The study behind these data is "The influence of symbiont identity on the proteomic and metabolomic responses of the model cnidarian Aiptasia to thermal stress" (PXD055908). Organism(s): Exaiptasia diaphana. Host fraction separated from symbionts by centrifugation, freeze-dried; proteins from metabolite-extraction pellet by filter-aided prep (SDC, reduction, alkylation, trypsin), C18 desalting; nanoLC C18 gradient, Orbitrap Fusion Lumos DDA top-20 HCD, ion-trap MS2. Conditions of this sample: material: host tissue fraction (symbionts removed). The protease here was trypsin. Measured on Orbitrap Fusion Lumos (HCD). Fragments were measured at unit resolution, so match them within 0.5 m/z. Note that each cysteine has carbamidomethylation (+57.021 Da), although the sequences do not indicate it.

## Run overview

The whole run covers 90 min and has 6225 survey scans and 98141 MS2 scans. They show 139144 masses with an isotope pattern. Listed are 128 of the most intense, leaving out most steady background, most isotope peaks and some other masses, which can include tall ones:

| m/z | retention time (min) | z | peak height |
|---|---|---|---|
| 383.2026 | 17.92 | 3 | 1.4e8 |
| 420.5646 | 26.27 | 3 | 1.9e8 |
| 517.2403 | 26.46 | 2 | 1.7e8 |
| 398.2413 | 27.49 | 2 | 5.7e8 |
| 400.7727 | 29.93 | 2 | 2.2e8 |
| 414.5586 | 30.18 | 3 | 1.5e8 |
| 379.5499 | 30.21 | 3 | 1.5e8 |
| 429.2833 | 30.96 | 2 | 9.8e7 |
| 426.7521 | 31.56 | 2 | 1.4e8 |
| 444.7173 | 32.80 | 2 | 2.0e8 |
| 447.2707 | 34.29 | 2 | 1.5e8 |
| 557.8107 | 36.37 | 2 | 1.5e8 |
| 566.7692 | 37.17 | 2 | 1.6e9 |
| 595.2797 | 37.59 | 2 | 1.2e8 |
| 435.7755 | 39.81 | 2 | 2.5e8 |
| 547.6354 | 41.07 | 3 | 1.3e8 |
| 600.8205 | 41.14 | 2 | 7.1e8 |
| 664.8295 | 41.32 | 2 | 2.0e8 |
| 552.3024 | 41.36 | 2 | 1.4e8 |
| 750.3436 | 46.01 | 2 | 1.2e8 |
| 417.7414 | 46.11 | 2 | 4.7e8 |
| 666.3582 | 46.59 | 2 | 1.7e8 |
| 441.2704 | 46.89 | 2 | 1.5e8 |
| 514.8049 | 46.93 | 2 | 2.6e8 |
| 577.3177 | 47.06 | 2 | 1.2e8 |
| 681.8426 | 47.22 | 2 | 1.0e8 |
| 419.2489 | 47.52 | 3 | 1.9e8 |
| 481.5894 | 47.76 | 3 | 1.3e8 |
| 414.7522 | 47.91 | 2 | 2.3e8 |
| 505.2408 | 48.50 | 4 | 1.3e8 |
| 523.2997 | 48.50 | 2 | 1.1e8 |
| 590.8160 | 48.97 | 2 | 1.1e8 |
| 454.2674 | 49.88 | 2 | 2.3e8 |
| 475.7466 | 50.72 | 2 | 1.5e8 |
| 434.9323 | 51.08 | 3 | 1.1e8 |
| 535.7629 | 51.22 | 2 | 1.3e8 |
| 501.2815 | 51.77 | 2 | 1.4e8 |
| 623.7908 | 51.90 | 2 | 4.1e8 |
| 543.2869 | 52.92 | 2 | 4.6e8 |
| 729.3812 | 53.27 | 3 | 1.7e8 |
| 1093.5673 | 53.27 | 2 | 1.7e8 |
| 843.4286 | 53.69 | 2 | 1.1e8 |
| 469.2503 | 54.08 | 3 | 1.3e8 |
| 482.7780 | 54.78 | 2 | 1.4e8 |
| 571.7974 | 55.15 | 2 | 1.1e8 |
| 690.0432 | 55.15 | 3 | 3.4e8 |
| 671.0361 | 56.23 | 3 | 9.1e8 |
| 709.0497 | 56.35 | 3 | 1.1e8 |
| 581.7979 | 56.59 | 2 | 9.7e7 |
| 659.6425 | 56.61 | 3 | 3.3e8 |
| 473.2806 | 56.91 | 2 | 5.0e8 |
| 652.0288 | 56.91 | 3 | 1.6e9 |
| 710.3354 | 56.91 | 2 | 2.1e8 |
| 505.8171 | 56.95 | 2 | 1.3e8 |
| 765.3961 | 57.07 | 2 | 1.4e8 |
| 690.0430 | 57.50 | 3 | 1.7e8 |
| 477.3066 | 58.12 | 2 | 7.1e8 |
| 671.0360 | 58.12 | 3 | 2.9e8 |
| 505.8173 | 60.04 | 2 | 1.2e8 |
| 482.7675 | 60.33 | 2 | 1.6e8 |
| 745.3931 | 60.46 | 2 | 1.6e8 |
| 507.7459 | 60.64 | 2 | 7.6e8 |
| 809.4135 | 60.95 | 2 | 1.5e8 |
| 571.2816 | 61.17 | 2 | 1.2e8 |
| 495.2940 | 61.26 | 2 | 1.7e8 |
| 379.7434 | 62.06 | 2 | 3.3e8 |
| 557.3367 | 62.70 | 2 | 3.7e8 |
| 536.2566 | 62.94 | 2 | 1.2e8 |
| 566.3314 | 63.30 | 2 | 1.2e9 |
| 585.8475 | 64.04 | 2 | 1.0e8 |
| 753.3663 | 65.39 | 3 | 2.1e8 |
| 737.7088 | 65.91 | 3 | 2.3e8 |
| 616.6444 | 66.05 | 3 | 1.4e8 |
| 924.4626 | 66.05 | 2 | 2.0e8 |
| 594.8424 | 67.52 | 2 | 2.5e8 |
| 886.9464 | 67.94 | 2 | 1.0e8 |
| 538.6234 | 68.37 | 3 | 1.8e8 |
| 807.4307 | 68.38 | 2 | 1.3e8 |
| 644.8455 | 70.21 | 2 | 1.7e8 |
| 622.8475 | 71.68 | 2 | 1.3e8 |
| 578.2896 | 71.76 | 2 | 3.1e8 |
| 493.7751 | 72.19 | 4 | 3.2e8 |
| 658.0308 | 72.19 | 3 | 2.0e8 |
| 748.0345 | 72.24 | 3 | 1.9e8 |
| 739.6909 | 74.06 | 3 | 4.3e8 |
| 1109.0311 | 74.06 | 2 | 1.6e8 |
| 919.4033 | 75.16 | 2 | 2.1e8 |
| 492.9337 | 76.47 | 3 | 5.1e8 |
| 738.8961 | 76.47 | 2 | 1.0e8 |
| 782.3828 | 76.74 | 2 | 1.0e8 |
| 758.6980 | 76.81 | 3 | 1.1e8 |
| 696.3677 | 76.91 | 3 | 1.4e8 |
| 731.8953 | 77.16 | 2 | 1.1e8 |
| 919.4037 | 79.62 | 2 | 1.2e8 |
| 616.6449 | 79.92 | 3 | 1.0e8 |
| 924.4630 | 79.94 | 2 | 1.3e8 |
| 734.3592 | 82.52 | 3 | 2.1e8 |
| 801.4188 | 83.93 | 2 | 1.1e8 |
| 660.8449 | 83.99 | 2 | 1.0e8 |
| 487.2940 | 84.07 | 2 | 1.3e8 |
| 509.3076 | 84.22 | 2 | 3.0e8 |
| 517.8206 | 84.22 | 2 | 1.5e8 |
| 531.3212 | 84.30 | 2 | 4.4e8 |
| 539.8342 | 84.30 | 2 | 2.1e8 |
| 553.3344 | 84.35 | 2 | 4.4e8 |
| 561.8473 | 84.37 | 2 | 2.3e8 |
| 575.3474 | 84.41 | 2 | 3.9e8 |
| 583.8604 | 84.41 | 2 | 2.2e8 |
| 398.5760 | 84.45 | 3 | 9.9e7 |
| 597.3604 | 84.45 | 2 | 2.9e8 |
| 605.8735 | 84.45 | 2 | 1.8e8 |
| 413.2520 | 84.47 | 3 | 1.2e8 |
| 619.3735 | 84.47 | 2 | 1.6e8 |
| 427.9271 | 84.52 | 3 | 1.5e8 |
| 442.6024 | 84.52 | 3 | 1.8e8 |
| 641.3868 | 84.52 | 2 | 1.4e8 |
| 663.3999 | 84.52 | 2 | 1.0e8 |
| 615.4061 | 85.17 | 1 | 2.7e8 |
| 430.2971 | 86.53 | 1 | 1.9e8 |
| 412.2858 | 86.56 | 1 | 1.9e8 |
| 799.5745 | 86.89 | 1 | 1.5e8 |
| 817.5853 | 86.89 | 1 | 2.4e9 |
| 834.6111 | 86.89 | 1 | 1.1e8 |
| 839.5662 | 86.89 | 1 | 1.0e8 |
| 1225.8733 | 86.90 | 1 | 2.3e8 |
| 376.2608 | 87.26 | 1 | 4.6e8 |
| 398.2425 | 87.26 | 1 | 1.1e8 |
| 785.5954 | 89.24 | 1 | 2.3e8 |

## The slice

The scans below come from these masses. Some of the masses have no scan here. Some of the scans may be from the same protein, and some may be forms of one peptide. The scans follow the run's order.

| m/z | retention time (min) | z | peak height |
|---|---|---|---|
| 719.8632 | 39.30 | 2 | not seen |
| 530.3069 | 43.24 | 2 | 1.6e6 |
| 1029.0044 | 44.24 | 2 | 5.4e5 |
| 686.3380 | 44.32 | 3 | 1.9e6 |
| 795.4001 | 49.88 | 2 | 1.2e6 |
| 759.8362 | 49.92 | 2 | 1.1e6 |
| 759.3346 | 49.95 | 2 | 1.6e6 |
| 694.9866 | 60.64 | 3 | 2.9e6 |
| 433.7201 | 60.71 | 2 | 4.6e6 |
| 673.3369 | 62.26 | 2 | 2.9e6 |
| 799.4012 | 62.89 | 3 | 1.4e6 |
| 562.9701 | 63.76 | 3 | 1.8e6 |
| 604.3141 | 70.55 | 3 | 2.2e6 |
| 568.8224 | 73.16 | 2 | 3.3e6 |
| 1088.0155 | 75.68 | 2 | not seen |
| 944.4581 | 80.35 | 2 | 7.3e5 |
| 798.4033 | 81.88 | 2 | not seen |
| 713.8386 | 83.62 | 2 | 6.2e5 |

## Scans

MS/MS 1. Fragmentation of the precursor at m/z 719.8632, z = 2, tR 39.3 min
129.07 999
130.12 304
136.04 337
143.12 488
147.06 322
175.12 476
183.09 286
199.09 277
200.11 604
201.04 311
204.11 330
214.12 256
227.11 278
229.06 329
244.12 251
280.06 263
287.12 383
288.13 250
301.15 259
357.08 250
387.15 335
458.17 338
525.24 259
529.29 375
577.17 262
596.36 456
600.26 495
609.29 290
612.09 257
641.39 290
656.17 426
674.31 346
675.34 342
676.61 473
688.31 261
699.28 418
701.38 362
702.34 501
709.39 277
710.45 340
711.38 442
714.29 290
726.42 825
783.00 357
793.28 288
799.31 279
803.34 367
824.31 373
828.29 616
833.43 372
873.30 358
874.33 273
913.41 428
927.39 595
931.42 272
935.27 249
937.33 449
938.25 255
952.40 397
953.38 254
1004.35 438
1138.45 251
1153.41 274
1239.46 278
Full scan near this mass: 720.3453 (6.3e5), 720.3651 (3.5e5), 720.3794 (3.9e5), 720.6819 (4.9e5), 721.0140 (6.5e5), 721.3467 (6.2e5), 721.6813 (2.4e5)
Best match: AQTSVQDIAYNTK
ID confidence: almost certain, 99%
Other candidates: nothing close
Protein: Biogenesis of lysosome-related organelles complex 1 subunit 3 (A0A913XKC6)
Interpreted peaks: 147.06 (y1), 525.24 (y4), 596.36 (y5), 709.39 (y6), 824.31 (y7), 952.40 (y8), 1138.45 (y10), 1239.46 (y11), 200.11 (b2), 301.15 (b3), 129.07 (y1-H2O), 183.09 (b2-NH3), 136.04 (imm Y), 953.38 (y8 iso1)

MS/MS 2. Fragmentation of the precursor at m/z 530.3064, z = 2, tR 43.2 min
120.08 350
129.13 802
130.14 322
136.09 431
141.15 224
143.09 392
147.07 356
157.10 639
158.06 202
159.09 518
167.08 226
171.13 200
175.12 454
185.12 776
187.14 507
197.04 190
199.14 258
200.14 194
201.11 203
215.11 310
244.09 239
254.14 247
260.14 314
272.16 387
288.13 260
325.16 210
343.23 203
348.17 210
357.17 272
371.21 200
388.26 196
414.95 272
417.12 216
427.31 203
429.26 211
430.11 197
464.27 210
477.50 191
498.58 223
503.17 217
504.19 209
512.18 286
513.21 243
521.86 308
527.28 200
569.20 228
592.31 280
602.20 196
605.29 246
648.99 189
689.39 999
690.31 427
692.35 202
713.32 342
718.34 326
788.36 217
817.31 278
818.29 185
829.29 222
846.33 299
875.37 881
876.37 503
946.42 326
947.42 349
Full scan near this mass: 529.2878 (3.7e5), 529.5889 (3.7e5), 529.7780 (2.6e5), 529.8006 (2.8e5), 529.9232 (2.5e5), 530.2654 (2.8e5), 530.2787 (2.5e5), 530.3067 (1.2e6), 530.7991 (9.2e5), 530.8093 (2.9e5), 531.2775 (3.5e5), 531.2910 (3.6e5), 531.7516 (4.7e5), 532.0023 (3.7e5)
Best match: LASVSVDQIK
ID confidence: almost certain, 99%
Other candidates: nothing close
Protein: a variant or close relative of Uncharacterized protein (A0A913YVM3)
Interpreted peaks: 147.07 (y1), 260.14 (y2), 388.26 (y3), 503.17 (y4), 602.20 (y5), 689.39 (y6), 788.36 (y7), 875.37 (y8), 946.42 (y9), 185.12 (b2), 272.16 (b3), 371.21 (b4), 129.13 (y1-H2O), 167.08 (b2-H2O), 254.14 (b3-H2O), 157.10 (a2), 244.09 (a3), 343.23 (a4), 690.31 (y6 iso1), 876.37 (y8 iso1)

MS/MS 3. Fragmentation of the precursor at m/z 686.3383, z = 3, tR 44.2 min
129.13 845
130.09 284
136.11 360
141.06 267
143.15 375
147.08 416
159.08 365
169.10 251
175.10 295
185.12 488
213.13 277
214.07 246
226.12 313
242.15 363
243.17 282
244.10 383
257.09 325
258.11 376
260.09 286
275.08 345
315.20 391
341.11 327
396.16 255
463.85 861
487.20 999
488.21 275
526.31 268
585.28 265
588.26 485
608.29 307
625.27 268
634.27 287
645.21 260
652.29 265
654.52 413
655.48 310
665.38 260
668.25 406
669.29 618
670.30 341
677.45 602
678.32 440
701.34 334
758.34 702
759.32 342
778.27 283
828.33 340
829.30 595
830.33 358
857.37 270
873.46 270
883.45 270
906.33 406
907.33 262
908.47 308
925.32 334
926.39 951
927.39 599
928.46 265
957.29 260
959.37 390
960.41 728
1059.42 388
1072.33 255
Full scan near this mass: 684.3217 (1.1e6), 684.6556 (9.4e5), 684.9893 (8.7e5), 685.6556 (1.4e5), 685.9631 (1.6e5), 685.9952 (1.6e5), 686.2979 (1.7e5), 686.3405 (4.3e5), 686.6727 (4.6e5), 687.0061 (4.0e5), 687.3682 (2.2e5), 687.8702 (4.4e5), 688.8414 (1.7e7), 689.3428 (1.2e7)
Best match: IVQQGVCDGSSPAGLTPDQK
ID confidence: almost certain, 99%
Other candidates: nothing close
Protein: Uncharacterized protein (A0A913YVM3)
Interpreted peaks: 147.08 (y1), 275.08 (y2), 487.20 (y4), 244.10 (y4++), 588.26 (y5), 701.34 (y6), 758.34 (y7), 829.30 (y8), 926.39 (y9), 463.85 (y9++), 213.13 (b2), 341.11 (b3), 526.31 (b5), 625.27 (b6), 957.29 (b9), 257.09 (y2-H2O), 185.12 (a2), 488.21 (y4 iso1), 759.32 (y7 iso1), 830.33 (y8 iso1), 927.39 (y9 iso1)

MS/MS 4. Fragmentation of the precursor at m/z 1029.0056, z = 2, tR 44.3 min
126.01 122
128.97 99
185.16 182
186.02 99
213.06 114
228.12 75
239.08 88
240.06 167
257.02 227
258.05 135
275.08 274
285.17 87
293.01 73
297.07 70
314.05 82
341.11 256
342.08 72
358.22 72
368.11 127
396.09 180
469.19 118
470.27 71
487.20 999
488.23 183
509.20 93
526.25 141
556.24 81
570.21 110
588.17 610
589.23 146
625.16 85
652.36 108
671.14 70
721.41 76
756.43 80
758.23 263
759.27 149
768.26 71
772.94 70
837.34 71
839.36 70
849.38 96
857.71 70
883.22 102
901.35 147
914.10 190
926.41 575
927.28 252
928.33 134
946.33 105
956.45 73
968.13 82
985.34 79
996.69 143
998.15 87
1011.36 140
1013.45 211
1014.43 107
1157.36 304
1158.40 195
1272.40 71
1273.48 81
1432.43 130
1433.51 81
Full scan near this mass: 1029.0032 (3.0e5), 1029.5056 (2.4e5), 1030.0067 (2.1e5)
The same neutral mass as scan 3, at another charge and at about the same time. Recurring here: that scan's b3, b5, b6, y2, y4, y5, y7 and y9.
Best match: IVQQGVCDGSSPAGLTPDQK
ID confidence: almost certain, 99%
Other candidates: nothing close
Protein: Uncharacterized protein (A0A913YVM3)
Interpreted peaks: 275.08 (y2), 487.20 (y4), 588.17 (y5), 758.23 (y7), 926.41 (y9), 1013.45 (y10), 1157.36 (y12), 1272.40 (y13), 1432.43 (y14), 213.06 (b2), 341.11 (b3), 469.19 (b4), 526.25 (b5), 625.16 (b6), 128.97 (y1-H2O), 257.02 (y2-H2O), 509.20 (b5-NH3), 768.26 (b7-NH3), 883.22 (b8-NH3), 185.16 (a2), 570.21 (y5-H2O or y12-H2O++), 488.23 (y4 iso1), 589.23 (y5 iso1), 759.27 (y7 iso1), 927.28 (y9 iso1), 1014.43 (y10 iso1), 1158.40 (y12 iso1), 1433.51 (y14 iso1)

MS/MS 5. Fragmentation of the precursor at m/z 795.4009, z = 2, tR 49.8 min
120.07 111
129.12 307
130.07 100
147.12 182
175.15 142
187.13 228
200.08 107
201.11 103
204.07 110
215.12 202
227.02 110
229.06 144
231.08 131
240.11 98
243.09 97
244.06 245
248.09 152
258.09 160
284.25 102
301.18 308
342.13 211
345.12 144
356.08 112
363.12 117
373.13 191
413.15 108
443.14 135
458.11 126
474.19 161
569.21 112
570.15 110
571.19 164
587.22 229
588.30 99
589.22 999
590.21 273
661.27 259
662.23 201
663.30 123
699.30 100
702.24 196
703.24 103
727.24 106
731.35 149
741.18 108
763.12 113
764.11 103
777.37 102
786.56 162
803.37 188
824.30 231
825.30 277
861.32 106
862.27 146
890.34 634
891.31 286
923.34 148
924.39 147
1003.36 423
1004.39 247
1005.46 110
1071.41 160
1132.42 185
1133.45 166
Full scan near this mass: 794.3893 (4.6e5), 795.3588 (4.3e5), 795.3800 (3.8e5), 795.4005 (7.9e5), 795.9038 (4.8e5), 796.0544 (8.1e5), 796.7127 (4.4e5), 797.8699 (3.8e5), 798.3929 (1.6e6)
Best match: LTDQEISTLPEDTK
ID confidence: almost certain, 99%
Other candidates: nothing close
Protein: Prefoldin subunit 1 (A0A913WUX3)
Interpreted peaks: 147.12 (y1), 248.09 (y2), 363.12 (y3), 589.22 (y5), 702.24 (y6), 803.37 (y7), 890.34 (y8), 1003.36 (y9), 1132.42 (y10), 215.12 (b2), 458.11 (b4), 587.22 (b5), 129.12 (y1-H2O), 231.08 (y2-NH3), 345.12 (y3-H2O), 474.19 (y4-H2O), 571.19 (y5-H2O), 569.21 (b5-H2O), 187.13 (a2), 786.56 (prec-H2O++), 588.30 (b5 iso1), 590.21 (y5 iso1), 703.24 (y6 iso1), 891.31 (y8 iso1), 1004.39 (y9 iso1), 1133.45 (y10 iso1)

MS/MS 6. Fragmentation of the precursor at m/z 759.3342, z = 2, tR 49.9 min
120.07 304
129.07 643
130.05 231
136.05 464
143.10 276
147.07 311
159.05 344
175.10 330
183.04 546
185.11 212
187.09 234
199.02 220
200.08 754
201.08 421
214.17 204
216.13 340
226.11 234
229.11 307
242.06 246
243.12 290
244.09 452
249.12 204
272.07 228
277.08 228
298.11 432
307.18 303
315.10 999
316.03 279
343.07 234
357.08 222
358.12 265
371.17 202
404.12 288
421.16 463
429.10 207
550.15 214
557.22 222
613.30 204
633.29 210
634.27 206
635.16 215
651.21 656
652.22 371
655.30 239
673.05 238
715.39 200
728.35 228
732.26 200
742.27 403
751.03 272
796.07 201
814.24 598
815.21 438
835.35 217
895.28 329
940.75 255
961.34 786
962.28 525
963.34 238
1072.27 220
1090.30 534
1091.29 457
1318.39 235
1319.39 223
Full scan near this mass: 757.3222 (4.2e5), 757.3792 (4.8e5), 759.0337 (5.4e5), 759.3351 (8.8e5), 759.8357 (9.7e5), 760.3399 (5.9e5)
Best match: AQDLEFYTENCK
ID confidence: almost certain, 99%
Other candidates: nothing close
Protein: Uncharacterized protein (A0A913YVM3)
Interpreted peaks: 147.07 (y1), 307.18 (y2), 421.16 (y3), 550.15 (y4), 651.21 (y5), 814.24 (y6), 961.34 (y7), 1090.30 (y8), 1318.39 (y10), 200.08 (b2), 315.10 (b3), 557.22 (b5), 129.07 (y1-H2O), 404.12 (y3-NH3), 633.29 (y5-H2O), 183.04 (b2-NH3), 298.11 (b3-NH3), 120.07 (imm F), 136.05 (imm Y), 652.22 (y5 iso1), 962.28 (y7 iso1), 1091.29 (y8 iso1), 1319.39 (y10 iso1)

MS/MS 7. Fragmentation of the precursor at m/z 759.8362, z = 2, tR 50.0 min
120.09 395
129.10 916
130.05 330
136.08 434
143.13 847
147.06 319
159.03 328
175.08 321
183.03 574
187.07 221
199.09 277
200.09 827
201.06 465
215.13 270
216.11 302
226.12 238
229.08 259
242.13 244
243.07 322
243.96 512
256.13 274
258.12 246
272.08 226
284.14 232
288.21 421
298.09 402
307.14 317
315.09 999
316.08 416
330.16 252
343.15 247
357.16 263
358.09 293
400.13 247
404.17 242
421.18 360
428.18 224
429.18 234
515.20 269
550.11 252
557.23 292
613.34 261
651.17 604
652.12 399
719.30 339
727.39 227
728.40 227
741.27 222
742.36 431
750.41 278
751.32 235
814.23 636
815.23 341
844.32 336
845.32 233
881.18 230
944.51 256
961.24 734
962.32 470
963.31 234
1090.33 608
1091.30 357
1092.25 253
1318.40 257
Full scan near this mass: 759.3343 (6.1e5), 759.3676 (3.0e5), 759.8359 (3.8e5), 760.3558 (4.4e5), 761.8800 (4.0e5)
Best match: AQDLEFYTENCK isolated at M+1
ID confidence: almost certain, 99%
Other candidates: nothing close
Protein: Uncharacterized protein (A0A913YVM3)
Interpreted peaks: 147.06 (y1), 307.14 (y2), 421.18 (y3), 550.11 (y4), 651.17 (y5), 814.23 (y6), 961.24 (y7), 1090.33 (y8), 1318.40 (y10), 200.09 (b2), 315.09 (b3), 428.18 (b4), 557.23 (b5), 129.10 (y1-H2O), 183.03 (b2-NH3), 298.09 (b3-NH3), 400.13 (a4), 750.41 (prec-H2O++), 120.09 (imm F), 136.08 (imm Y), 815.23 (y6 iso1), 962.32 (y7 iso1), 1091.30 (y8 iso1)

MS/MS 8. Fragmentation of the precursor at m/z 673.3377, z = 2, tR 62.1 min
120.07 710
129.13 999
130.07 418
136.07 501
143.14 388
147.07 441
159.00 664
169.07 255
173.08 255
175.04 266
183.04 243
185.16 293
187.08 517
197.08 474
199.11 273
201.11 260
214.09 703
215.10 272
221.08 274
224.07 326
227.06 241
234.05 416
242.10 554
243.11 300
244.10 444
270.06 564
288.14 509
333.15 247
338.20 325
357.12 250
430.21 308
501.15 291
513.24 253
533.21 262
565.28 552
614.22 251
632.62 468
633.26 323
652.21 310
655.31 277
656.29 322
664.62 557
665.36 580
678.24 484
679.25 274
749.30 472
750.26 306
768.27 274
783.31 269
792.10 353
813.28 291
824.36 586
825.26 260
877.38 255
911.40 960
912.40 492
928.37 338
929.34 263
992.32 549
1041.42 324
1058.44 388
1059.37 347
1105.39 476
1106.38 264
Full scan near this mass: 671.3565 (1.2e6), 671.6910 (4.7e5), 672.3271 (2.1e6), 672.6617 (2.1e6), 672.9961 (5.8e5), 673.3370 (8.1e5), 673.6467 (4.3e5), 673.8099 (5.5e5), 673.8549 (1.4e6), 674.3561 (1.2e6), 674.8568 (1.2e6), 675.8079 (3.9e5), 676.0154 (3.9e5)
Best match: DATFSYQSIVSK
ID confidence: highly likely, 95%
Other candidates: nothing close
Protein: Uncharacterized protein (A0A913XP83)
Interpreted peaks: 147.07 (y1), 234.05 (y2), 333.15 (y3), 533.21 (y5), 824.36 (y7), 911.40 (y8), 1058.44 (y9), 187.08 (b2), 288.14 (b3), 813.28 (b7), 169.07 (b2-H2O), 270.06 (b3-H2O), 159.00 (a2), 664.62 (prec-H2O++), 120.07 (imm F), 136.07 (imm Y), 825.26 (y7 iso1), 912.40 (y8 iso1)

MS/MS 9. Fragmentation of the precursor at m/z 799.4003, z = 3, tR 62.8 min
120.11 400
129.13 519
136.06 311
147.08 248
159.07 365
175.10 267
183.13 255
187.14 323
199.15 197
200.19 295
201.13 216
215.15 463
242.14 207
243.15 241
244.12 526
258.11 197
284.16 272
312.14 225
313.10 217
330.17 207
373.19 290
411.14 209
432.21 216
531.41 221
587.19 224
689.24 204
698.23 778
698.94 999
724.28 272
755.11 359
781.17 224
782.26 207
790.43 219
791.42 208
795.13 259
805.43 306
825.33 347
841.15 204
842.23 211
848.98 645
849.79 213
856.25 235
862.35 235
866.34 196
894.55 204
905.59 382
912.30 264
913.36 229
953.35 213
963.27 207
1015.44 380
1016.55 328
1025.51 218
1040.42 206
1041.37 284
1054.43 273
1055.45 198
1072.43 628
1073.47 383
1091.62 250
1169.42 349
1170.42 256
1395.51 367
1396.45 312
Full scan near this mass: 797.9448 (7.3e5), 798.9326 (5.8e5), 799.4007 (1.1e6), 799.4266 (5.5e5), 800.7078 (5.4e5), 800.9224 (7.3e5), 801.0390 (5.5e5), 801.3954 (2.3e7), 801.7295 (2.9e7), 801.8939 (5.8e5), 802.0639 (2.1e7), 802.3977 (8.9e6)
Relative to scan 5, the neutral mass is about 806.39 Da heavier. The peaks in common include scan 5's b2 and b5. Moved by the same mass: that scan's y1 to 953.35 (y8 here), y2 to 1054.43 (y9 here), y3 to 1169.42 (y10 here), y5 to 1395.51 (y12 here).
Best match: LTDQEISTLPEDTKTYESIGR
ID confidence: almost certain, 99%
Other candidates: nothing close
Protein: Prefoldin subunit 1 (A0A913WUX3)
Interpreted peaks: 175.10 (y1), 432.21 (y4), 724.28 (y6), 825.33 (y7), 953.35 (y8), 1054.43 (y9), 1169.42 (y10), 1395.51 (y12), 698.23 (y12++), 755.11 (y13++), 805.43 (y14++), 848.98 (y15++), 905.59 (y16++), 1091.62 (y19++), 215.15 (b2), 330.17 (b3), 587.19 (b5), 312.14 (b3-H2O), 187.14 (a2), 136.06 (imm Y), 1055.45 (y9 iso1), 1170.42 (y10 iso1), 1396.45 (y12 iso1)

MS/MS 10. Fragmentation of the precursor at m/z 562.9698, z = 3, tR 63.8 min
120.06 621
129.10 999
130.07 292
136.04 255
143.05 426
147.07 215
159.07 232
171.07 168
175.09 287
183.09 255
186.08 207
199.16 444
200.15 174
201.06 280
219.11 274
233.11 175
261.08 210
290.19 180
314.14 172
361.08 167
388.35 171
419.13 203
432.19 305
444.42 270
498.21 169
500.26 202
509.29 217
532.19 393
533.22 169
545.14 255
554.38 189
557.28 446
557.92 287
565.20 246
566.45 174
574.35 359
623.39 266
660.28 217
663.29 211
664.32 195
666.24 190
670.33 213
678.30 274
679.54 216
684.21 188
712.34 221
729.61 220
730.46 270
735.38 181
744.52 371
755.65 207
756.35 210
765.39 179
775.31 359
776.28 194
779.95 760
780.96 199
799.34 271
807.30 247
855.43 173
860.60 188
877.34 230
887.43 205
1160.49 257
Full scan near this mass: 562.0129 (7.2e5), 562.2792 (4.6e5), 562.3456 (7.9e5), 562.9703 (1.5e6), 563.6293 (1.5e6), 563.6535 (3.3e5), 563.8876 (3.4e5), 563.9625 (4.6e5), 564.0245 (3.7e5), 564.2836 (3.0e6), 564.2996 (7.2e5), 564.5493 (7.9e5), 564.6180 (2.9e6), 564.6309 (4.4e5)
Best match: KAELLDEIDKLEDR
ID confidence: almost certain, 99%
Other candidates: nothing close
Protein: Uncharacterized protein (A0A913XP83)
Interpreted peaks: 175.09 (y1), 290.19 (y2), 419.13 (y3), 532.19 (y4), 660.28 (y5), 775.31 (y6), 388.35 (y6++), 509.29 (y8++), 623.39 (y10++), 744.52 (y12++), 779.95 (y13++), 670.33 (b6), 799.34 (b7), 183.09 (b2-NH3), 557.28 (prec-H2O+++), 533.22 (y4 iso1), 776.28 (y6 iso1)

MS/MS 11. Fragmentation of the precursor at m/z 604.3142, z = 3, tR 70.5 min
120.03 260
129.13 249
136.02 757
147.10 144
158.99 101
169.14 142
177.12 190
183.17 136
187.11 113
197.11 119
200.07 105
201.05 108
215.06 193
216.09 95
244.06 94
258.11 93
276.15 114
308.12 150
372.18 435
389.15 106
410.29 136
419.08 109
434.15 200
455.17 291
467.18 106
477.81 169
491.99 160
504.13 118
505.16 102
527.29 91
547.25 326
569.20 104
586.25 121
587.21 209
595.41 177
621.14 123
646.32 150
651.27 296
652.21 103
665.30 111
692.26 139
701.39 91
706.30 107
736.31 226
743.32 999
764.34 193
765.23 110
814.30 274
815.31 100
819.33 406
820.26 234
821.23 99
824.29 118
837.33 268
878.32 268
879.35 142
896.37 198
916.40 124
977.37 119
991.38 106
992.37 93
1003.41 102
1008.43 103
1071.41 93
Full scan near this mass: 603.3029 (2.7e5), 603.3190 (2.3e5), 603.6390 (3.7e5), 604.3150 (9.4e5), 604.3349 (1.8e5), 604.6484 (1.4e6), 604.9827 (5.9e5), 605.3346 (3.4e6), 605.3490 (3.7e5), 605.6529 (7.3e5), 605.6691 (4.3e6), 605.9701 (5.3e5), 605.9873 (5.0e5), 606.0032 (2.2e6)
Best match: SKFEEAQLNLFDLEK
ID confidence: almost certain, 99%
Other candidates: nothing close
Protein: Uncharacterized protein (A0A913XP83)
Interpreted peaks: 147.10 (y1), 276.15 (y2), 389.15 (y3), 504.13 (y4), 651.27 (y5), 764.34 (y6), 878.32 (y7), 991.38 (y8), 621.14 (b5), 692.26 (b6), 467.18 (b8++), 372.18 (y3-NH3), 120.03 (imm F), 652.21 (y5 iso1), 765.23 (y6 iso1), 879.35 (y7 iso1)

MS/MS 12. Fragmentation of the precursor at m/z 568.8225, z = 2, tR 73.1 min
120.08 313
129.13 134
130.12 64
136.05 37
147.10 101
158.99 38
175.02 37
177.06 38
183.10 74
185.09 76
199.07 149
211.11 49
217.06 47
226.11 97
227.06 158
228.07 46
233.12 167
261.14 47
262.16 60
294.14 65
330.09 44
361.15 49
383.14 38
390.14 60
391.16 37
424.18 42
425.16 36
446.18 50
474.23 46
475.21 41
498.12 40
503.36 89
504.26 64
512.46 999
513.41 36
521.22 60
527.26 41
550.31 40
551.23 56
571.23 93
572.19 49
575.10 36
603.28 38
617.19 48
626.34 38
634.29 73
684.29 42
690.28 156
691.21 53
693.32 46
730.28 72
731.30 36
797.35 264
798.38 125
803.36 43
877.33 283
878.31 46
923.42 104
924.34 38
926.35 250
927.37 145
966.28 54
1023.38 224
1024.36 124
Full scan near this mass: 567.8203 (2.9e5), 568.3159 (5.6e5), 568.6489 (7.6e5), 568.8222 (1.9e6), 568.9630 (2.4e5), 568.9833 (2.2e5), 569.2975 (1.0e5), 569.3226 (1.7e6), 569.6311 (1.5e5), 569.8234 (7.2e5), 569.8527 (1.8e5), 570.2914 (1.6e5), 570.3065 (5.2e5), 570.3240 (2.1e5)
Best match: IPEYINLFK
ID confidence: almost certain, 99%
Other candidates: nothing close
Protein: Uncharacterized protein (A0A913YVM3)
Interpreted peaks: 147.10 (y1), 294.14 (y2), 521.22 (y4), 634.29 (y5), 797.35 (y6), 926.35 (y7), 1023.38 (y8), 512.46 (y8++), 211.11 (b2), 730.28 (b6), 129.13 (y1-H2O), 390.14 (y3-NH3), 617.19 (y5-NH3), 183.10 (a2), 503.36 (b4 or y8-H2O++), 120.08 (imm F), 136.05 (imm Y), 731.30 (b6 iso1), 798.38 (y6 iso1), 927.37 (y7 iso1), 1024.36 (y8 iso1)

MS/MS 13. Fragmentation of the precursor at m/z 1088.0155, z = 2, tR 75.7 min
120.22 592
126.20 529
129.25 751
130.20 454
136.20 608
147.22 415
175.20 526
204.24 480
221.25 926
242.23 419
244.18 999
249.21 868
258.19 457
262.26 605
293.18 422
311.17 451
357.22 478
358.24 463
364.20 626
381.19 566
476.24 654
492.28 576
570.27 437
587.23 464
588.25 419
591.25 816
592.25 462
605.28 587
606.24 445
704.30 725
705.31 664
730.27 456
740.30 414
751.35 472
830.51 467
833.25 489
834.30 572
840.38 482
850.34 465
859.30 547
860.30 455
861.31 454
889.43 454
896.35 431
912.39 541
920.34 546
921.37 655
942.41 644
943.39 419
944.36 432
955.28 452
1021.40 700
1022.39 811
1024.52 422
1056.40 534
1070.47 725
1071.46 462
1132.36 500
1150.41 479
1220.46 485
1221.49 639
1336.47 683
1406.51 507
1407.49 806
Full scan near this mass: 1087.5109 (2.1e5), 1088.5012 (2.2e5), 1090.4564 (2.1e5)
Best match: TFDQLYADAQTSEIDTIDK isolated at M+1
ID confidence: almost certain, 99%
Other candidates: nothing close
Protein: Uncharacterized protein (A0A913YVM3)
Interpreted peaks: 147.22 (y1), 262.26 (y2), 476.24 (y4), 591.25 (y5), 704.30 (y6), 833.25 (y7), 920.34 (y8), 1021.40 (y9), 1220.46 (y11), 1406.51 (y13), 249.21 (b2), 364.20 (b3), 492.28 (b4), 605.28 (b5), 587.23 (b5-H2O), 751.35 (b6-NH3), 221.25 (a2), 120.22 (imm F), 136.20 (imm Y)

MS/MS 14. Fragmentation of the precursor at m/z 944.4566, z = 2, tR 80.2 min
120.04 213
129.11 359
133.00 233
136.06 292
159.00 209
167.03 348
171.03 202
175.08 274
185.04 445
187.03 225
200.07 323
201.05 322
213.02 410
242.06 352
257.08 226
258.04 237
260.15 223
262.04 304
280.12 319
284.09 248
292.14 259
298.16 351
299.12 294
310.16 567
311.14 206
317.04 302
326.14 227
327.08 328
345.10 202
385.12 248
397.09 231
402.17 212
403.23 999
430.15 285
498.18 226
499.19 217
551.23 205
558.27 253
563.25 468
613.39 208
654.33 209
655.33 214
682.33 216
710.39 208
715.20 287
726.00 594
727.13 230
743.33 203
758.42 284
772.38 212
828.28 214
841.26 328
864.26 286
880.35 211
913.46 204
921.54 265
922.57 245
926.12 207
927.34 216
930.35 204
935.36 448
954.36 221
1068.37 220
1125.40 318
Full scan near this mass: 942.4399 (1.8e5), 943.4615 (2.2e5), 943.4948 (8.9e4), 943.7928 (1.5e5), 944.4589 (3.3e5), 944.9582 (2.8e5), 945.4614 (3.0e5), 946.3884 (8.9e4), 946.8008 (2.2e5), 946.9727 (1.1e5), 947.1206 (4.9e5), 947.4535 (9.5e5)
Best match: APDITVEDINGVTCPSLS
ID confidence: almost certain, 99%
Other candidates: nothing close
Protein: Uncharacterized protein (A0A913YVM3)
Interpreted peaks: 403.23 (y4), 563.25 (y5), 284.09 (b3), 397.09 (b4), 498.18 (b5), 841.26 (b8), 954.36 (b9), 1068.37 (b10), 1125.40 (b11), 385.12 (y4-H2O), 935.36 (prec-H2O++)

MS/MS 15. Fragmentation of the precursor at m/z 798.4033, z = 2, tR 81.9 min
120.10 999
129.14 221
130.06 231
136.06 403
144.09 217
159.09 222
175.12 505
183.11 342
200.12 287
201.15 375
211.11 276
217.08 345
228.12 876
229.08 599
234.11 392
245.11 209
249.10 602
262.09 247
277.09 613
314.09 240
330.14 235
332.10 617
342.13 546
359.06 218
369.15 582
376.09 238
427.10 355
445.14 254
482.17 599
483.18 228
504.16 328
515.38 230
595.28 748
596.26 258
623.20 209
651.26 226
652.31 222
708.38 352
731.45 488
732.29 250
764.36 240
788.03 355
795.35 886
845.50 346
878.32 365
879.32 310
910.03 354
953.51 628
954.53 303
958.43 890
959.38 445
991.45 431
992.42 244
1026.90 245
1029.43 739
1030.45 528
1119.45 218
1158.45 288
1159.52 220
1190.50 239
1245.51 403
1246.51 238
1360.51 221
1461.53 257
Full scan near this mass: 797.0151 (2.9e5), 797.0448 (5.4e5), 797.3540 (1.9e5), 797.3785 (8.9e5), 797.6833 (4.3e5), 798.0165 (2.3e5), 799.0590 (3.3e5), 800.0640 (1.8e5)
Relative to scan 11, the neutral mass is about 215.13 Da lighter. Shared peaks include scan 11's y4, y5, y6, y7 and y8.
Best match: FEEAQLNLFDLEK
ID confidence: almost certain, 99%
Other candidates: nothing close
Protein: Uncharacterized protein (A0A913XP83)
Interpreted peaks: 504.16 (y4), 651.26 (y5), 764.36 (y6), 878.32 (y7), 991.45 (y8), 1119.45 (y9), 277.09 (b2), 129.14 (y1-H2O), 130.06 (y1-NH3), 249.10 (a2), 1190.50 (y10 or b10-NH3), 992.42 (y8 iso1)

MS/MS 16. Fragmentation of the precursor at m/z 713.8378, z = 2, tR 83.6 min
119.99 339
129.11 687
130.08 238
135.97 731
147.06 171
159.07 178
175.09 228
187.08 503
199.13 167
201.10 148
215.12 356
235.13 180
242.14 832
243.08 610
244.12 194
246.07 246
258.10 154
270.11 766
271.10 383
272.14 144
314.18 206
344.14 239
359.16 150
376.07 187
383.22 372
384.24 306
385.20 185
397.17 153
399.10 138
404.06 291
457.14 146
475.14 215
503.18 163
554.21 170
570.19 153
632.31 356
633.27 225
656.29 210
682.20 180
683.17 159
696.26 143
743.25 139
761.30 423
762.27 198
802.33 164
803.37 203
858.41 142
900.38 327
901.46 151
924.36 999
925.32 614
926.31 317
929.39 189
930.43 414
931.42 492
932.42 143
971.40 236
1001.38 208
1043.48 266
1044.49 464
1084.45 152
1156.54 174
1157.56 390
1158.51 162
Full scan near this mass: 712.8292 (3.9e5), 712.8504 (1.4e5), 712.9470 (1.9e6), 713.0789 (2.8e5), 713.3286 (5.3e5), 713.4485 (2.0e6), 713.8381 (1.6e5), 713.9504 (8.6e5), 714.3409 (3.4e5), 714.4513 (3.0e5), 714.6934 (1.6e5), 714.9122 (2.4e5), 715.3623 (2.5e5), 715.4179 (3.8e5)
Best match: [Gln->pyro-Glu]-QEYVYECLIAR
ID confidence: more likely than not, 80%
Other candidates: nothing close
Protein: Uncharacterized protein (A0A913YVM3), if the peptide is right
Interpreted peaks: 175.09 (y1), 246.07 (y2), 359.16 (y3), 632.31 (y5), 761.30 (y6), 924.36 (y7), 404.06 (b3), 503.18 (b4), 376.07 (a3), 475.14 (a4), 135.97 (imm Y), 762.27 (y6 iso1), 925.32 (y7 iso1)

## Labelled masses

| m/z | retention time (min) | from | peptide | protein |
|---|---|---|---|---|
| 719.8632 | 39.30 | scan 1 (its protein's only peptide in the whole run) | AQTSVQDIAYNTK | Biogenesis of lysosome-related organelles complex 1 subunit 3 (A0A913XKC6) (rests on one peptide) |
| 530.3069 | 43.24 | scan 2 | LASVSVDQIK | a variant or close relative of Uncharacterized protein (A0A913YVM3) |
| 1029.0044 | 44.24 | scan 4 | IVQQGVCDGSSPAGLTPDQK | Uncharacterized protein (A0A913YVM3) |
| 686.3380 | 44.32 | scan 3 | IVQQGVCDGSSPAGLTPDQK | Uncharacterized protein (A0A913YVM3) |
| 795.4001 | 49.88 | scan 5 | LTDQEISTLPEDTK | Prefoldin subunit 1 (A0A913WUX3) |
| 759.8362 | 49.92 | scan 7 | AQDLEFYTENCK isolated at M+1 | Uncharacterized protein (A0A913YVM3) |
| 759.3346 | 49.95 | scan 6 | AQDLEFYTENCK | Uncharacterized protein (A0A913YVM3) |
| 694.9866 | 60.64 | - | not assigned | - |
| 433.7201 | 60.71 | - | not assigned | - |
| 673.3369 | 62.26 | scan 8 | DATFSYQSIVSK | Uncharacterized protein (A0A913XP83) |
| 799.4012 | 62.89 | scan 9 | LTDQEISTLPEDTKTYESIGR | Prefoldin subunit 1 (A0A913WUX3) |
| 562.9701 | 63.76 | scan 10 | KAELLDEIDKLEDR | Uncharacterized protein (A0A913XP83) |
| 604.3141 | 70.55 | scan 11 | SKFEEAQLNLFDLEK | Uncharacterized protein (A0A913XP83) |
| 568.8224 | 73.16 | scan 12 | IPEYINLFK | Uncharacterized protein (A0A913YVM3) |
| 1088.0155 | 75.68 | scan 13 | TFDQLYADAQTSEIDTIDK isolated at M+1 | Uncharacterized protein (A0A913YVM3) |
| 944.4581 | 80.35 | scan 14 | APDITVEDINGVTCPSLS | Uncharacterized protein (A0A913YVM3) |
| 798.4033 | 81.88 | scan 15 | FEEAQLNLFDLEK | Uncharacterized protein (A0A913XP83) |
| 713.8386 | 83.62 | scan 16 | [Gln->pyro-Glu]-QEYVYECLIAR (uncertain) | Uncharacterized protein (A0A913YVM3), if the peptide is right |

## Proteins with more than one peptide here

- Scans 2, 3, 4, 6, 7, 12, 13 and 14: 6 peptides of Uncharacterized protein (A0A913YVM3) or of its close relatives. Scan 16 may belong here too.
- Scans 5 and 9: 2 peptides of Prefoldin subunit 1 (A0A913WUX3). These scans cover residues 46-66 of its 120 residues.
- Scans 8, 10, 11 and 15: 4 peptides of Uncharacterized protein (A0A913XP83). These scans cover residues 52-66, 94-105 and 338-351 of its 1460 residues.